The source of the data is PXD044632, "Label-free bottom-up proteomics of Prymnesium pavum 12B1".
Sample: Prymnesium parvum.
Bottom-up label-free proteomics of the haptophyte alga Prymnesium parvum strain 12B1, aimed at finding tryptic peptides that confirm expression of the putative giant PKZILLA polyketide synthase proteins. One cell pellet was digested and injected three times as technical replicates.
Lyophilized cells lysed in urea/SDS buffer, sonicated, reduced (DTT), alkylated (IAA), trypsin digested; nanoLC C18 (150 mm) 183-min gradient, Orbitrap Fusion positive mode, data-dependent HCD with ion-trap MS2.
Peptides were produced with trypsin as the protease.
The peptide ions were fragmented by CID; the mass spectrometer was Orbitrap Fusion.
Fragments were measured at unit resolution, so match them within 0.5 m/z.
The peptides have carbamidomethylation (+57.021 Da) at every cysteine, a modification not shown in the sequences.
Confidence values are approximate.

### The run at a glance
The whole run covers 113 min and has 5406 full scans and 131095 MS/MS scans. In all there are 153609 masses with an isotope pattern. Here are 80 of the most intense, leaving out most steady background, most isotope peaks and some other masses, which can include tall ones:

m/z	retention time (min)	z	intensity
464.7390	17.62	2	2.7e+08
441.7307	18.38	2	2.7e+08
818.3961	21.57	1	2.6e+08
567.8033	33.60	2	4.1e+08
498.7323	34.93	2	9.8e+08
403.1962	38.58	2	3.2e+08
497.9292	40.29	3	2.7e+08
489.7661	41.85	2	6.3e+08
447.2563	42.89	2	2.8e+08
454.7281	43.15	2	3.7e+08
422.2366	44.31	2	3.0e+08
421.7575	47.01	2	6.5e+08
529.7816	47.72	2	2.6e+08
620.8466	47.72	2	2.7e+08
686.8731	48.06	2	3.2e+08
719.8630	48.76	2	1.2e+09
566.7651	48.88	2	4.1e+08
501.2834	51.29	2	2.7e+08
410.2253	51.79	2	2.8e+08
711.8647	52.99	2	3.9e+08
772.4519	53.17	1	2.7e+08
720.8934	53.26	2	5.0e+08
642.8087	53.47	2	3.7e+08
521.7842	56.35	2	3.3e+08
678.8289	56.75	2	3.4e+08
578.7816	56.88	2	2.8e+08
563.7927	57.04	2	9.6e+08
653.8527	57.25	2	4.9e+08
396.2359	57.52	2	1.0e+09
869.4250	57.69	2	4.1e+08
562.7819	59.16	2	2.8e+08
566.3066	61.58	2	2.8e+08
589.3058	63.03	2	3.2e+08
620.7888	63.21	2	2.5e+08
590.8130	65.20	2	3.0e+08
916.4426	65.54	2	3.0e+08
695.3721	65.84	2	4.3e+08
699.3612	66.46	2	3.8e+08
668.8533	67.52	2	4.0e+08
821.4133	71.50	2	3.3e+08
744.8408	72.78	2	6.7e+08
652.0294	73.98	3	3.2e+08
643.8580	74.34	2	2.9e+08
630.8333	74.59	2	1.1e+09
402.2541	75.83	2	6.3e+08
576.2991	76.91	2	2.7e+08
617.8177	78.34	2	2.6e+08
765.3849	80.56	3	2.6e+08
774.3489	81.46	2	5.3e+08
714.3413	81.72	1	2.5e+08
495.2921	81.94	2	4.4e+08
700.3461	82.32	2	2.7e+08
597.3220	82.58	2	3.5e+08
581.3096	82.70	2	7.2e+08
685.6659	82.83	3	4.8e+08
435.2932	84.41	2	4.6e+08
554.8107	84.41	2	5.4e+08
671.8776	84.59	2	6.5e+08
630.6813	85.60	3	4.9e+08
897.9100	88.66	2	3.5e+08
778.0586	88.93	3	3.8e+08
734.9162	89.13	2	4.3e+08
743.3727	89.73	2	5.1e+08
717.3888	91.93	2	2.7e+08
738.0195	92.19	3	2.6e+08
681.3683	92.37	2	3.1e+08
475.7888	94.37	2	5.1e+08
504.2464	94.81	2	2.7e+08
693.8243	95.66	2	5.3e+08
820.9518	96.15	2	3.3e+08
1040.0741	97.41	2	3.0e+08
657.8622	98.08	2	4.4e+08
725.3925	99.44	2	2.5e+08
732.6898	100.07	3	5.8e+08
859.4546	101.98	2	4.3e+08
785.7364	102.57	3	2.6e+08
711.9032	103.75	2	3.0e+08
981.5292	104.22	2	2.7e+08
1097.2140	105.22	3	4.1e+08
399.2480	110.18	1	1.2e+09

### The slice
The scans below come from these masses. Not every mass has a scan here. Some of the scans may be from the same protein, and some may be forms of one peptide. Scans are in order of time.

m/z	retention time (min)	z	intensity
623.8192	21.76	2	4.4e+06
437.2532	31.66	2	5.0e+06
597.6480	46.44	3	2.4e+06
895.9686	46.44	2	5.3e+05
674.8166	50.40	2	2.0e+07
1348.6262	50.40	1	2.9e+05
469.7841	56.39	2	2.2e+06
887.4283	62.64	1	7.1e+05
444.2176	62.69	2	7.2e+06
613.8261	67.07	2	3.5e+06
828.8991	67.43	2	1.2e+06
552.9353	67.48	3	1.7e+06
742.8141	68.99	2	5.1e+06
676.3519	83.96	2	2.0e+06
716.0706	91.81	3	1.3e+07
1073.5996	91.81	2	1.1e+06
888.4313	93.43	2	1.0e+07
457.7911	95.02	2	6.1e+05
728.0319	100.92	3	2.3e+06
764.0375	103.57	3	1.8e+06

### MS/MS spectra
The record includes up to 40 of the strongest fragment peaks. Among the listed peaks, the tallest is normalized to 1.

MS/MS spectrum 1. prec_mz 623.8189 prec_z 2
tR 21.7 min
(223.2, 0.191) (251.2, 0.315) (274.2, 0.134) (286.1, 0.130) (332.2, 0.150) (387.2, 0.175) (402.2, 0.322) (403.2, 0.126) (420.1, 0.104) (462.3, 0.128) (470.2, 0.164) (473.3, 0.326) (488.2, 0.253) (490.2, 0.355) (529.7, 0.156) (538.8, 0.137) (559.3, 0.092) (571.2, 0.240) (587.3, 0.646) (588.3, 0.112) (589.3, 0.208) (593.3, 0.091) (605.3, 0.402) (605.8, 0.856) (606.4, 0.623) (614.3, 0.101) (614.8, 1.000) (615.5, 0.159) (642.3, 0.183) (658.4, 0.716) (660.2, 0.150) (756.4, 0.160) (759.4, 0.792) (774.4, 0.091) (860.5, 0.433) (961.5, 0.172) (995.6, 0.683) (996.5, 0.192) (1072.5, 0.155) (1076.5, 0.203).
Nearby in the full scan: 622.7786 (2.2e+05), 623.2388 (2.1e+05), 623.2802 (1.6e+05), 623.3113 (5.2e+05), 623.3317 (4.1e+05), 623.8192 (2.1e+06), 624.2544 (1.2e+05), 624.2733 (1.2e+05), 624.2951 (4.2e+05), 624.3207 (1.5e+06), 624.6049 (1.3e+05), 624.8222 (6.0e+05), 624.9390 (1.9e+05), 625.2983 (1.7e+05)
Peak annotations:
  614.8 parent-H2O++
  759.4 y7
  658.4 y6
  587.3 y5
  860.5 y8
  473.3 y4
  402.2 y3
  488.2 b5
  571.2 b6-H2O
  589.3 b6
  1076.5 y10
  642.3 b7-H2O
  387.2 b4
  961.5 y9
  470.2 b5-H2O
  756.4 b8-H2O
  529.7 y10-H2O++
  1072.5 b11
  660.2 b7
  538.8 y10++
  274.2 y2
  286.1 b3
  588.3 y5 isotope
  774.4 b8
Likeliest peptide: VADTTTANAQVR
Est. probability: 0.99
Competing matches: none found
From: magnesium chelatase (AB1Y20_016567, A0AB34ICV3)

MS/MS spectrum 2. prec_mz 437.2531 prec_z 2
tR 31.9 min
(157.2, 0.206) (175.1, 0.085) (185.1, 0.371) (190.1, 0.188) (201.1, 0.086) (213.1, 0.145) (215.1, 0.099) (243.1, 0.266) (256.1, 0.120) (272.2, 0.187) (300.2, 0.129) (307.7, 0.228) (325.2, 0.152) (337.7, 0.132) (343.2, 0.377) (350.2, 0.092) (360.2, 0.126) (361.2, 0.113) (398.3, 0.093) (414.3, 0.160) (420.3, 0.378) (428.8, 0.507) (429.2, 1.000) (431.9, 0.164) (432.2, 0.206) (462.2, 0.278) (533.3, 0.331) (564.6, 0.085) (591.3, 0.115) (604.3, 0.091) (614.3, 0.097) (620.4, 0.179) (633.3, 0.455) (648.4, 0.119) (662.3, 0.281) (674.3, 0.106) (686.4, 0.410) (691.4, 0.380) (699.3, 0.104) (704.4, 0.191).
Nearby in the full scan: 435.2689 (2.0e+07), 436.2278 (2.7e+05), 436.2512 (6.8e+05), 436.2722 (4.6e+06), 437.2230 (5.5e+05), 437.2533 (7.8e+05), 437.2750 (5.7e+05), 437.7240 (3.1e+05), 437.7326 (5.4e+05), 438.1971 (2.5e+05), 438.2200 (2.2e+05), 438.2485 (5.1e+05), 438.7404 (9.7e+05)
Peak annotations: no assignments
Likeliest peptide: no reliable match

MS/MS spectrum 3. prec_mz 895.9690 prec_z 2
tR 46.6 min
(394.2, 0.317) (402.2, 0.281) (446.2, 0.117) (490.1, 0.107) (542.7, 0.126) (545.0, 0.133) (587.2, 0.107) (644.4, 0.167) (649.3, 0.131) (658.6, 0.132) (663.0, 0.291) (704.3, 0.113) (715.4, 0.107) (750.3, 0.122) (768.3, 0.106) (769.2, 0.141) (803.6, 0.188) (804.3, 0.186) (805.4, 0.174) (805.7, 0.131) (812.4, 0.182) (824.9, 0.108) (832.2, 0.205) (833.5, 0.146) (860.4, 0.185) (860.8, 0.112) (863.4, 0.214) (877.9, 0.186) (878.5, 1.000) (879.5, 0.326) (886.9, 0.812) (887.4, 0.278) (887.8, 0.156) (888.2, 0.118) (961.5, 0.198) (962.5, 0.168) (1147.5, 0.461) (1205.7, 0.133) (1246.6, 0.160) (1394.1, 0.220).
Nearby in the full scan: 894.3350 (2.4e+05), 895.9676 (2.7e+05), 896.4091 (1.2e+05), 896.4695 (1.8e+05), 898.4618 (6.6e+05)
Compared with scan 1, this peptide measures about 544.30 Da heavier. Recurring here: that scan's y3, y5, y8 and y9.
Peak annotations:
  886.9 parent-H2O++
  1147.5 y11
  402.2 y3
  961.5 y9
  860.4 y8
  812.4 b8-H2O
  644.4 b6
  1246.6 y12
  587.2 y5
  715.4 b7
Likeliest peptide: KPTAFVADTTTANAQVR
Est. probability: 0.99
Competing matches: none found
From: magnesium chelatase (AB1Y20_016567, A0AB34ICV3)

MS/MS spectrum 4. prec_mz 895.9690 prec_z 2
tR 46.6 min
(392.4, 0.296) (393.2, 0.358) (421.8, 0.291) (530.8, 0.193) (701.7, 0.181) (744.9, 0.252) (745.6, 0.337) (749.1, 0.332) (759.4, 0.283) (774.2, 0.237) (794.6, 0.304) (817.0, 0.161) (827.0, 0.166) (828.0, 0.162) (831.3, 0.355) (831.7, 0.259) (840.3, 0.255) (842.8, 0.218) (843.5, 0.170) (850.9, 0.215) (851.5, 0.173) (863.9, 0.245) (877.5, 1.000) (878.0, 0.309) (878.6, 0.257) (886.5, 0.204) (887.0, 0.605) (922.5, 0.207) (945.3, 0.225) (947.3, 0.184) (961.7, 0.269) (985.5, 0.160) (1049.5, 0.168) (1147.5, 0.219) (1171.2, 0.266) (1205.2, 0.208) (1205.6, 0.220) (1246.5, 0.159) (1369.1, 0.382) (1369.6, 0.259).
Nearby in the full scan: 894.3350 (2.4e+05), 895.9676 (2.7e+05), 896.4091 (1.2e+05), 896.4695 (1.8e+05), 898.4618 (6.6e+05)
Same precursor as scan 3 and at about the same time. Recurring here: scan 3's y9, y11 and y12.
Peak annotations:
  887.0 parent-H2O++
  421.8 y8-H2O++
  759.4 y7
  961.7 y9
  1147.5 y11
  1246.5 y12
Likeliest peptide: KPTAFVADTTTANAQVR
Est. probability: 0.90
Competing matches: none found
From: magnesium chelatase (AB1Y20_016567, A0AB34ICV3)

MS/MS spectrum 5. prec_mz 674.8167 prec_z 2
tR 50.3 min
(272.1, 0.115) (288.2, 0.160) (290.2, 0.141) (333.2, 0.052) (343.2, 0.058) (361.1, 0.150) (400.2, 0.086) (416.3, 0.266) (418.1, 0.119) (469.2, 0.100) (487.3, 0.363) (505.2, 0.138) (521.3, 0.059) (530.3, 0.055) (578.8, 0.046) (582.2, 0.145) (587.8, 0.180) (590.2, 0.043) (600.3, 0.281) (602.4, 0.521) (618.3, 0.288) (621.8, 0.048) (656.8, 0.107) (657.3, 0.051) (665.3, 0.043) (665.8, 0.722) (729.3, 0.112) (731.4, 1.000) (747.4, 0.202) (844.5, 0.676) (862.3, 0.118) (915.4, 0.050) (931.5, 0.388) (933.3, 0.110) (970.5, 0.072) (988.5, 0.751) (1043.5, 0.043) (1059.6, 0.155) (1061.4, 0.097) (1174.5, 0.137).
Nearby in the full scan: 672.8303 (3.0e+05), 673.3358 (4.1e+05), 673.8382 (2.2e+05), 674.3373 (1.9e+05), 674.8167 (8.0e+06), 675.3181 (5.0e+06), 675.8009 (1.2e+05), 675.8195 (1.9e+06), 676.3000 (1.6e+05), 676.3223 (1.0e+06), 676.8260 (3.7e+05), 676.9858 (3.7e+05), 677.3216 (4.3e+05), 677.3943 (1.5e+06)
Peak annotations:
  731.4 y6
  988.5 y9
  665.8 parent-H2O++
  844.5 y7
  602.4 y5
  931.5 y8
  487.3 y4
  618.3 b7
  600.3 b7-H2O
  416.3 y3
  747.4 b8
  587.8 y11++
  288.2 y2
  1059.6 y10
  361.1 b4
  290.2 b3
  505.2 b6
  1174.5 b12 or y11
  418.1 b5
  862.3 b9
  272.1 b3-H2O
  729.3 b8-H2O
  933.3 b10
  469.2 y4-H2O
  1061.4 b11
  400.2 b5-H2O
  970.5 y9-H2O
  521.3 y10-H2O++
  343.2 b4-H2O
  530.3 y10++
  333.2 a4
  915.4 b10-H2O
  578.8 y11-H2O++
  590.2 a7
  1043.5 b11-H2O
Likeliest peptide: SSDAGSLEDAQLR
Est. probability: 0.99
Competing matches: none found
From: magnesium chelatase (AB1Y20_016567, A0AB34ICV3)

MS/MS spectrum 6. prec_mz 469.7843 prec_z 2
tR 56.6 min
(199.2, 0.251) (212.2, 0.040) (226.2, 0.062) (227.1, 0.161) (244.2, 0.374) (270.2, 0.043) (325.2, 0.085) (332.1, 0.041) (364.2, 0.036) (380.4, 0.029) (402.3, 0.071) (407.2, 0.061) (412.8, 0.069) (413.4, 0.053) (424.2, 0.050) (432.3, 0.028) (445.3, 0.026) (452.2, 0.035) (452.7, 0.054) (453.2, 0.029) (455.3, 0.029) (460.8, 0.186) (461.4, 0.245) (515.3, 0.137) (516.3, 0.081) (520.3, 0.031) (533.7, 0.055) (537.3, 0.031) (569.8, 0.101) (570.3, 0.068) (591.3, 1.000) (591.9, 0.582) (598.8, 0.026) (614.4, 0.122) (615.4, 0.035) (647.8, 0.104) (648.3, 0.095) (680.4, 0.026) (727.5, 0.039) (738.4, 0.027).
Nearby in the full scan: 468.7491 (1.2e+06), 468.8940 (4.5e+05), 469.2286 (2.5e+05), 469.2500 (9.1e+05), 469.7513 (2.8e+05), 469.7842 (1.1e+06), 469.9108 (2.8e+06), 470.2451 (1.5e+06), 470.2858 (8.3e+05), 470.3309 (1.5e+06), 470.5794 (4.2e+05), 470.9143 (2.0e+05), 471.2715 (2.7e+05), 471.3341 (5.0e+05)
Peak annotations:
  460.8 parent-H2O++
  515.3 y5
  614.4 y6
  325.2 b3
  402.3 y4
  412.8 y8++
  407.2 b4-NH3
  424.2 b4
  212.2 b2
  727.5 y7
  364.2 y7++
  615.4 y6 isotope
  520.3 b5-NH3
  537.3 b5
Likeliest peptide: NPLVLPTGK
Est. probability: 0.99
Competing matches: none found
From: magnesium chelatase (AB1Y20_016567, A0AB34ICV3)

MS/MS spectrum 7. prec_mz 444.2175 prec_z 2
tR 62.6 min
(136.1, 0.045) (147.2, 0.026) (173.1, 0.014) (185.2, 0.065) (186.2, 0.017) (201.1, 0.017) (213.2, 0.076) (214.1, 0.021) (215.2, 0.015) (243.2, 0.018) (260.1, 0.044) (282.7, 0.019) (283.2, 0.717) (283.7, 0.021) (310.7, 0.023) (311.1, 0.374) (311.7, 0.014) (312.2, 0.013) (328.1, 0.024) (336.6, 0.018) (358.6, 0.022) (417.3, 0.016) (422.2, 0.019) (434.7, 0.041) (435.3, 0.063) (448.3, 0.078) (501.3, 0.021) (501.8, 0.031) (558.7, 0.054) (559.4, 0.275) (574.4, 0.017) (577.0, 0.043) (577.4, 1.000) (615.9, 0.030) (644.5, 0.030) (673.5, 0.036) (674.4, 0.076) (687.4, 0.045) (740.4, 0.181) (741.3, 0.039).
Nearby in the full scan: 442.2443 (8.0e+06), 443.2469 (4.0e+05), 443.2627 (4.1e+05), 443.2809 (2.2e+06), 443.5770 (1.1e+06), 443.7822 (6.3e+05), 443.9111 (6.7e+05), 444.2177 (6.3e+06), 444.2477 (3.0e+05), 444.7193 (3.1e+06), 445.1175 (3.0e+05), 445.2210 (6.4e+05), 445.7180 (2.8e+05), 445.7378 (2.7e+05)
Peak annotations:
  577.4 y5
  283.2 a2
  311.1 b2
  559.4 y5-H2O
  740.4 y6
  448.3 y4
  435.3 parent-H2O++
  136.1 Imm-Y
  260.1 y2
  147.2 y1
Likeliest peptide: FYEGMLK
Est. probability: 0.99
Competing matches: none found
From: magnesium chelatase (AB1Y20_016567, A0AB34ICV3)

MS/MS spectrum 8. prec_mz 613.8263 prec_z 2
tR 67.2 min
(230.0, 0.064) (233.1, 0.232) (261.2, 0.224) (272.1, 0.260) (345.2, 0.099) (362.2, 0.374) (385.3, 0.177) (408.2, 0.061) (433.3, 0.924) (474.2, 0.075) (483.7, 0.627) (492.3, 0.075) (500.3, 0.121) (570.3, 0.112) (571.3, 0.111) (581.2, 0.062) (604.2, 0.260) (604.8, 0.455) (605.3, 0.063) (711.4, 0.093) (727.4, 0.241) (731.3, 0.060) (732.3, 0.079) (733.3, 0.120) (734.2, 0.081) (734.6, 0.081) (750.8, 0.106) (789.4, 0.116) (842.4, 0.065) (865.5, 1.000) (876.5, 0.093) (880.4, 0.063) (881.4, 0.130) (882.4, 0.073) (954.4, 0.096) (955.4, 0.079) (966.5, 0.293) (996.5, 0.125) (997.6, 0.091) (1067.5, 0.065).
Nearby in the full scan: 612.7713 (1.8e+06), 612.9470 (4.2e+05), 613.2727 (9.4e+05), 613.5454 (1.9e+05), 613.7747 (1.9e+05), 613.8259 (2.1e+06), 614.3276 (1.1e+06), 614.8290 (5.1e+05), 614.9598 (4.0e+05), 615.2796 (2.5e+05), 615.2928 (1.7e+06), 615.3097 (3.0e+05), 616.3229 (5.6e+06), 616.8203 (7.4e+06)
Peak annotations:
  865.5 y9
  433.3 y9++
  483.7 y10++
  604.8 parent-H2O++
  362.2 b3
  966.5 y10
  727.4 b8
  233.1 a2
  261.2 b2
  385.3 y3
  500.3 y4
  345.2 b3-NH3
  711.4 y7
  842.4 b9
Likeliest peptide: FITPGPGGDPIR
Est. probability: 0.90
Competing matches: none found
From: magnesium chelatase (AB1Y20_016567, A0AB34ICV3)

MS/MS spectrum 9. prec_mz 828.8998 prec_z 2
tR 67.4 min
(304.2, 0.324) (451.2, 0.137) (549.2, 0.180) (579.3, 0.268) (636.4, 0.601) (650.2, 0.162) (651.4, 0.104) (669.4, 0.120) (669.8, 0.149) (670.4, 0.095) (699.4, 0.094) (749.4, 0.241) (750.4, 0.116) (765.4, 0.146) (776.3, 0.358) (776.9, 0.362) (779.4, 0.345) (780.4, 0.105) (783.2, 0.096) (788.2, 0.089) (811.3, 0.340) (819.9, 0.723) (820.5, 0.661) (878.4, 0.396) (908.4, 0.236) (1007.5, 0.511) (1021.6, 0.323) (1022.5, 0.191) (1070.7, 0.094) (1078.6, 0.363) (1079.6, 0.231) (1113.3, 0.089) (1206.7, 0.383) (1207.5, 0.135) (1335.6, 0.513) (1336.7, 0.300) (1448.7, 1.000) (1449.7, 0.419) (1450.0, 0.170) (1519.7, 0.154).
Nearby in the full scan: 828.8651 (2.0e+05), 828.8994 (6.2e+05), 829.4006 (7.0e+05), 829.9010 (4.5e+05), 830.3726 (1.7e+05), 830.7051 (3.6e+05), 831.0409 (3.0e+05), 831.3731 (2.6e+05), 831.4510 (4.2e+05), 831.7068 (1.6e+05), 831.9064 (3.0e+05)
Peak annotations:
  1448.7 y12
  819.9 parent-H2O++
  636.4 y5
  1335.6 y11
  1007.5 y8
  1449.7 y12 isotope
  878.4 y7
  1206.7 y10
  1078.6 y9
  779.4 b7
  304.2 b3-H2O
  1021.6 b9
  1336.7 y11 isotope
  579.3 b5
  749.4 y6
  908.4 b8
  1079.6 y9 isotope
  1022.5 b9 isotope
  549.2 y4
  650.2 b6
  1519.7 y13
  451.2 b4
  1207.5 y10 isotope
  750.4 y6 isotope
  780.4 b7 isotope
Likeliest peptide: HALEQAEELSCTLR
Est. probability: 0.99
Competing matches: none found
From: magnesium chelatase (AB1Y20_016567, A0AB34ICV3)

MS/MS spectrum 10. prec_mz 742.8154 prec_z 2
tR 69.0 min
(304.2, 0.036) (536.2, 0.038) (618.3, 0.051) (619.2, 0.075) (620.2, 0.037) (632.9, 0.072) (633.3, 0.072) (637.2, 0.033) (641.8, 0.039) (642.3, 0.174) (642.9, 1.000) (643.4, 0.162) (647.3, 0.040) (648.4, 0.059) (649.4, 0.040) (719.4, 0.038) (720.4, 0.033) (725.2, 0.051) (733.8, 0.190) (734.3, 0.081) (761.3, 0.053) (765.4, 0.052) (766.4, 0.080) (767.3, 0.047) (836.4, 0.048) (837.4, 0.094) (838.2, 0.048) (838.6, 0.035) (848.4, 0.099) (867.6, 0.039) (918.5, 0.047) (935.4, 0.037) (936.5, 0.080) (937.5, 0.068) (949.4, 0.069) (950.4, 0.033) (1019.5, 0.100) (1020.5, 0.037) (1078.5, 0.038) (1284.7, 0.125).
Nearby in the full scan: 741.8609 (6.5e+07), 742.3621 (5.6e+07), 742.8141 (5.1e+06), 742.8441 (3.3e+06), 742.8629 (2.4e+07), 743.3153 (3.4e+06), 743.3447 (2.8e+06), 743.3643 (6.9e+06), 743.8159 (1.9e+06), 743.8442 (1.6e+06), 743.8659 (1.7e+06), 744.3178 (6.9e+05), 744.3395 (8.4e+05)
Peak annotations:
  733.8 parent-H2O++
  848.4 y7
  619.2 b5-H2O
  632.9 y10++
  949.4 y8
  761.3 y6
  1078.5 y9
  536.2 b4
  620.2 b5-H2O isotope
  637.2 b5
Likeliest peptide: GYWETSEDNLDR
Est. probability: 0.90
Competing matches: none found
From: magnesium chelatase (AB1Y20_016567, A0AB34ICV3)

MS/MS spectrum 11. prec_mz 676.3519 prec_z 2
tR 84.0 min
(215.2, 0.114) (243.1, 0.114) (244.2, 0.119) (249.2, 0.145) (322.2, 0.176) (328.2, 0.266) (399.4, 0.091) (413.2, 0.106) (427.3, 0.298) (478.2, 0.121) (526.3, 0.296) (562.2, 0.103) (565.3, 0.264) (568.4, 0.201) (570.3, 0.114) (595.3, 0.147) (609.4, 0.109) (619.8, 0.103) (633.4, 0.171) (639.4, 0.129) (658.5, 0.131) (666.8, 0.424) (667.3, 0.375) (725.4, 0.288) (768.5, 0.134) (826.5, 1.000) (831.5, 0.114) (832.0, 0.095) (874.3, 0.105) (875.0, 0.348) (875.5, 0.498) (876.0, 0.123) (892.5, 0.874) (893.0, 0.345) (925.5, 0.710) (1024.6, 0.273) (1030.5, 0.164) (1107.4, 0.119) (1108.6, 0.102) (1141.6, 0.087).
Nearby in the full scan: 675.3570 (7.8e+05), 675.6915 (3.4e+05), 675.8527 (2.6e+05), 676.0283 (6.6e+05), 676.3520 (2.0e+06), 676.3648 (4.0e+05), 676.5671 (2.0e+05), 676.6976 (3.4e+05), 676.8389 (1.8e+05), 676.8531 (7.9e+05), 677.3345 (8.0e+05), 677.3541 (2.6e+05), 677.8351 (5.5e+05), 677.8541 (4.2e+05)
Peak annotations:
  826.5 y7
  925.5 y8
  667.3 parent-H2O++
  427.3 b4
  526.3 b5
  725.4 y6
  1024.6 y9
  328.2 b3
  565.3 y5
  322.2 y2
  1030.5 b10
  478.2 y4
  609.4 b6-H2O
  874.3 b8
  619.8 y11++
  399.4 a4
Likeliest peptide: IDVVVTCSGVFR
Est. probability: 0.99
Competing matches: none found
From: magnesium chelatase (AB1Y20_016567, A0AB34ICV3)

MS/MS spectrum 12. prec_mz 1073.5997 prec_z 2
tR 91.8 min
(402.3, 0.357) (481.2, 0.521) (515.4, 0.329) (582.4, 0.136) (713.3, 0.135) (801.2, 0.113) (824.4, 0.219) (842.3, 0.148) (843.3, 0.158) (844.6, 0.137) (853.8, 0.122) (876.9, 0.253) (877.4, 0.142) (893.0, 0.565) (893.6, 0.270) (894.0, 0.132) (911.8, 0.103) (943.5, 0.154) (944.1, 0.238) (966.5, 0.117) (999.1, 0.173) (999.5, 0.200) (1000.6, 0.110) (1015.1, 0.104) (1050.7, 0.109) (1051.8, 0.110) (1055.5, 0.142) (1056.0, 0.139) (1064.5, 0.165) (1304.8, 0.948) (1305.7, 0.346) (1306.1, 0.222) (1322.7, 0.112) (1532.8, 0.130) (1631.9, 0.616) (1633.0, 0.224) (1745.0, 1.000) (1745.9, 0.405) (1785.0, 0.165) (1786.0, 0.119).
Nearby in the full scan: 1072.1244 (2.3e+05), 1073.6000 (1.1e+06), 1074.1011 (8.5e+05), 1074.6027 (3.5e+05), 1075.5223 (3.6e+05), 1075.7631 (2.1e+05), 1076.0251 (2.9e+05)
Relative to scan 8, the neutral mass is about 919.55 Da heavier. Recurring here: that scan's b9. Moved by the same mass, divided by the ion's charge: that scan's y3 to 1304.8 (y12 here), y9 to 1785.0 (y18 here), y9++ to 893.0 (y18++ here), y10++ to 943.5 (y19++ here).
Peak annotations:
  1745.0 b17
  1304.8 y12
  1631.9 b16
  893.0 y18++
  1745.9 b17 isotope
  402.3 y4
  1305.7 y12 isotope
  515.4 y5
  1633.0 b16 isotope
  824.4 b9-H2O
  1785.0 y18
  1064.5 parent-H2O++
  943.5 y19++
  842.3 b9
  844.6 y17++
  1532.8 b15
  1786.0 y18 isotope
  1322.7 b13
Likeliest peptide: FITPGPGGDPIRNPLVLPTGK
Est. probability: 0.90
Competing matches: none found
From: magnesium chelatase (AB1Y20_016567, A0AB34ICV3)

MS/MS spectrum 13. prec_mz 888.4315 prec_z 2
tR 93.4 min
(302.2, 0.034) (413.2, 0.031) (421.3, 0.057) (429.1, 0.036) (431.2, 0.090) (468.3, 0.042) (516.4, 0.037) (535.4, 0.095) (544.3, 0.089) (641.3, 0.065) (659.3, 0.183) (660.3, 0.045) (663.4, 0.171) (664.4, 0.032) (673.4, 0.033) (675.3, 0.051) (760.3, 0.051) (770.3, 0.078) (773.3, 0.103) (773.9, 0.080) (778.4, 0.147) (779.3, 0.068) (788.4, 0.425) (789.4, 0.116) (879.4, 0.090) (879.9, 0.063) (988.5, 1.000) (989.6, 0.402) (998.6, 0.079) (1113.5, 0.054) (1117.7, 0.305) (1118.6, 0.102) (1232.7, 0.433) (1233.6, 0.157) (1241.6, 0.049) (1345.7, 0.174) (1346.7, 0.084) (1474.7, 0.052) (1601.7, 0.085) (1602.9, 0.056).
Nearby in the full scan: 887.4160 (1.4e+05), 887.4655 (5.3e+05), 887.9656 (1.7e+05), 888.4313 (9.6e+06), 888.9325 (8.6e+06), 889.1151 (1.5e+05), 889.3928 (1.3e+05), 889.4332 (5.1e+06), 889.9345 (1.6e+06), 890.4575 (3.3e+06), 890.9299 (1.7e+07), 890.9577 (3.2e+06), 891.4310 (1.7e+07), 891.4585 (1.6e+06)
Peak annotations:
  988.5 y8
  1232.7 y10
  788.4 b7
  989.6 y8 isotope
  1117.7 y9
  659.3 b6
  1345.7 y11
  663.4 y5
  1233.6 y10 isotope
  778.4 y6
  789.4 b7 isotope
  773.3 y13++
  1118.6 y9 isotope
  535.4 y4
  431.2 b4
  879.4 parent-H2O++
  544.3 b5
  1601.7 b14
  1346.7 y11 isotope
  998.6 b9
  770.3 b7-H2O
  779.3 y6 isotope
  641.3 b6-H2O
  421.3 y3
  1602.9 b14 isotope
  1113.5 b10
  1241.6 b11
  660.3 b6 isotope
  516.4 a5
  302.2 b3
  673.4 y11++
  413.2 b4-H2O
Likeliest peptide: MVAELDEPLDQNFVR
Est. probability: 0.99
Competing matches: none found
From: magnesium chelatase (AB1Y20_016567, A0AB34ICV3)

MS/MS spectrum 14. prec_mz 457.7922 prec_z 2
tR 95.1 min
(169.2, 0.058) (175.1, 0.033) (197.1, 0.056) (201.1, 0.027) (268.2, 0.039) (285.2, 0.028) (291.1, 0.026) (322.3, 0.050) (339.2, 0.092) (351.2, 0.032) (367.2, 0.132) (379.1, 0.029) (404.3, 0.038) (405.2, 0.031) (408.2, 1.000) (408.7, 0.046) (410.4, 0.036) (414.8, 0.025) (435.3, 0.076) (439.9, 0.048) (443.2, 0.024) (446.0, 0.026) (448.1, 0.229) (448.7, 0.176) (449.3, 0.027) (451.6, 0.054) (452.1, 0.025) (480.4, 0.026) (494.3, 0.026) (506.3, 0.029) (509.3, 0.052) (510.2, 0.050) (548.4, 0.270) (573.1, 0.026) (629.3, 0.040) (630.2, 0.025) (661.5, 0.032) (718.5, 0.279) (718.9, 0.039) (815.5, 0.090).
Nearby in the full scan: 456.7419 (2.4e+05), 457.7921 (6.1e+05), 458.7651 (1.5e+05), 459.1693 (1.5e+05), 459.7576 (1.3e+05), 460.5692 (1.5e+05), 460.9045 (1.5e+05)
Peak annotations:
  408.2 y7++
  718.5 y6
  548.4 y4
  448.7 parent-H2O++
  367.2 b4
  339.2 a4
  815.5 y7
  435.3 y3
  169.2 a2
  197.1 b2
  322.3 y2
  175.1 y1
  661.5 y5
  480.4 b5
Likeliest peptide: VPGILLFR
Est. probability: 0.99
Competing matches: none found
From: NAD(P)(+)--arginine ADP-ribosyltransferase (AB1Y20_014562, A0AB34IEI4)

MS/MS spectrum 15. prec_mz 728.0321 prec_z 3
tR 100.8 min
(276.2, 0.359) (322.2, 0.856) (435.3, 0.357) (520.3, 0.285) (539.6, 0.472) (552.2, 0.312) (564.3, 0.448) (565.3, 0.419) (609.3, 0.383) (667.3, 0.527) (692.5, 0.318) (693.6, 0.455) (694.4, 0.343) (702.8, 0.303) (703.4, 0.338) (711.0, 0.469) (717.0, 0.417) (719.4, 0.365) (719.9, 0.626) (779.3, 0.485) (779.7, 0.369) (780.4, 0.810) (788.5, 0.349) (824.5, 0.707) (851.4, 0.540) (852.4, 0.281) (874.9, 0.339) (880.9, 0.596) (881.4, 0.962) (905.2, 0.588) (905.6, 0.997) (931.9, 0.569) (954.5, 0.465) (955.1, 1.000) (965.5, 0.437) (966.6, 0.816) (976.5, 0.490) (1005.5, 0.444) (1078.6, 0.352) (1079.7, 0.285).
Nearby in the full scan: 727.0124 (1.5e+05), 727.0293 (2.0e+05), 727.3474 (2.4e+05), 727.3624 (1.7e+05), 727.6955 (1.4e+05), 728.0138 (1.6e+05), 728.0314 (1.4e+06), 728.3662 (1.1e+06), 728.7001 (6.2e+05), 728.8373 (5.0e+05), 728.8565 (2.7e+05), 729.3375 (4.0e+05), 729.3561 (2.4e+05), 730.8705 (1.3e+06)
Peak annotations:
  322.2 y2
  880.9 y16++
  851.4 b8
  667.3 b13++
  779.3 y6
  954.5 y17++
  564.3 y4
  1005.5 b10
  965.5 y8
  609.3 b12++
  276.2 b3
  435.3 y3
  1078.6 y9
  692.5 y5
  702.8 b14++
  520.3 b5-NH3
  1079.7 y9 isotope
  852.4 b8 isotope
Likeliest peptide: GFAFNADKPGVLDASQEIFR
Est. probability: 0.99
Competing matches: none found
From: magnesium chelatase (AB1Y20_016567, A0AB34ICV3)

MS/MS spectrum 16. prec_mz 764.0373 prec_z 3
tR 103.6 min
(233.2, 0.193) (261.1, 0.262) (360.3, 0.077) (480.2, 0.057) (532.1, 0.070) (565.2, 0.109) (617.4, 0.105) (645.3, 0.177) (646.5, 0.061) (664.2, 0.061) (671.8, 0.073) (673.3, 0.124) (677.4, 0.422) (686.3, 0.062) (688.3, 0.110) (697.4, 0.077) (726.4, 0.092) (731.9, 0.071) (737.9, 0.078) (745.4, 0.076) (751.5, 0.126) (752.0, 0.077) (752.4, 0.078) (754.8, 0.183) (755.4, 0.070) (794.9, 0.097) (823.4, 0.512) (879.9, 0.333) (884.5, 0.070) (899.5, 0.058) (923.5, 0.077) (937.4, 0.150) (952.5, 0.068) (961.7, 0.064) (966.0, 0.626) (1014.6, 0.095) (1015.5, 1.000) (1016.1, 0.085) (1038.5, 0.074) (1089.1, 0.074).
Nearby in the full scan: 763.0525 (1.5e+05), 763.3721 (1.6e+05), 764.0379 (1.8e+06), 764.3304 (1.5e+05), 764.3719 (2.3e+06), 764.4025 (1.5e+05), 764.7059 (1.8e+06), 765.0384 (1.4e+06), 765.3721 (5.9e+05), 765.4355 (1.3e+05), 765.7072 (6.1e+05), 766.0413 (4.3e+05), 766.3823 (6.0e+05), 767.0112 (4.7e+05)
Peak annotations:
  1015.5 y9
  966.0 y18++
  823.4 y15++
  677.4 y19+++
  879.9 y16++
  261.1 b2
  233.2 a2
  645.3 b6
  937.4 y17++
  673.3 y12++
  688.3 y6
  617.4 y5 or a6
  794.9 y14++
  726.4 y20+++
  737.9 y13++
  360.3 b3
  745.4 b14++
  1089.1 y20++
  646.5 b6 isotope
  480.2 y4
Likeliest peptide: IFVGDLGNETNDDVLAHAFSR
Est. probability: 0.99
Competing matches: none found
From: RRM domain-containing protein (AB1Y20_022560, A0AB34JJ66)

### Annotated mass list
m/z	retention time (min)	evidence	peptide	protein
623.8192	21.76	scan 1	VADTTTANAQVR	magnesium chelatase (A0AB34ICV3)
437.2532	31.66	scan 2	no label	-
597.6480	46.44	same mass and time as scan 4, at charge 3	KPTAFVADTTTANAQVR	magnesium chelatase (A0AB34ICV3)
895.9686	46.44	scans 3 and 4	KPTAFVADTTTANAQVR	magnesium chelatase (A0AB34ICV3)
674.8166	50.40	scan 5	SSDAGSLEDAQLR	magnesium chelatase (A0AB34ICV3)
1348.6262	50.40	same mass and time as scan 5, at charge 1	SSDAGSLEDAQLR	magnesium chelatase (A0AB34ICV3)
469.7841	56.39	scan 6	NPLVLPTGK	magnesium chelatase (A0AB34ICV3)
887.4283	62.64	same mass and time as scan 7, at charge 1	FYEGMLK	magnesium chelatase (A0AB34ICV3)
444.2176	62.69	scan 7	FYEGMLK	magnesium chelatase (A0AB34ICV3)
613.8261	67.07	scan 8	FITPGPGGDPIR	magnesium chelatase (A0AB34ICV3)
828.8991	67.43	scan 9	HALEQAEELSCTLR	magnesium chelatase (A0AB34ICV3)
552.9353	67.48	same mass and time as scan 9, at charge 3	HALEQAEELSCTLR	magnesium chelatase (A0AB34ICV3)
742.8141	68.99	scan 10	GYWETSEDNLDR	magnesium chelatase (A0AB34ICV3)
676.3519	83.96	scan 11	IDVVVTCSGVFR	magnesium chelatase (A0AB34ICV3)
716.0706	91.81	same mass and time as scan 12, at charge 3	FITPGPGGDPIRNPLVLPTGK	magnesium chelatase (A0AB34ICV3)
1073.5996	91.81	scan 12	FITPGPGGDPIRNPLVLPTGK	magnesium chelatase (A0AB34ICV3)
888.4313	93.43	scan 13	MVAELDEPLDQNFVR	magnesium chelatase (A0AB34ICV3)
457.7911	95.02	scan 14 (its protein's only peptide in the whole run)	VPGILLFR	NAD(P)(+)--arginine ADP-ribosyltransferase (A0AB34IEI4) (rests on one peptide)
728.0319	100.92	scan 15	GFAFNADKPGVLDASQEIFR	magnesium chelatase (A0AB34ICV3)
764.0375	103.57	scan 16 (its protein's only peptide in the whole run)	IFVGDLGNETNDDVLAHAFSR	RRM domain-containing protein (A0AB34JJ66) (rests on one peptide)

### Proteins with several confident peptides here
- Scans 1, 3, 4, 5, 6, 7, 8, 9, 10, 11, 12, 13 and 15: 12 peptides of magnesium chelatase (AB1Y20_016567, A0AB34ICV3). These scans cover residues 883-895, 989-1009, 1103-1114, 1130-1144, 1146-1159, 1201-1220, 1264-1280, 1299-1305 and 1375-1386 of its 1401 residues.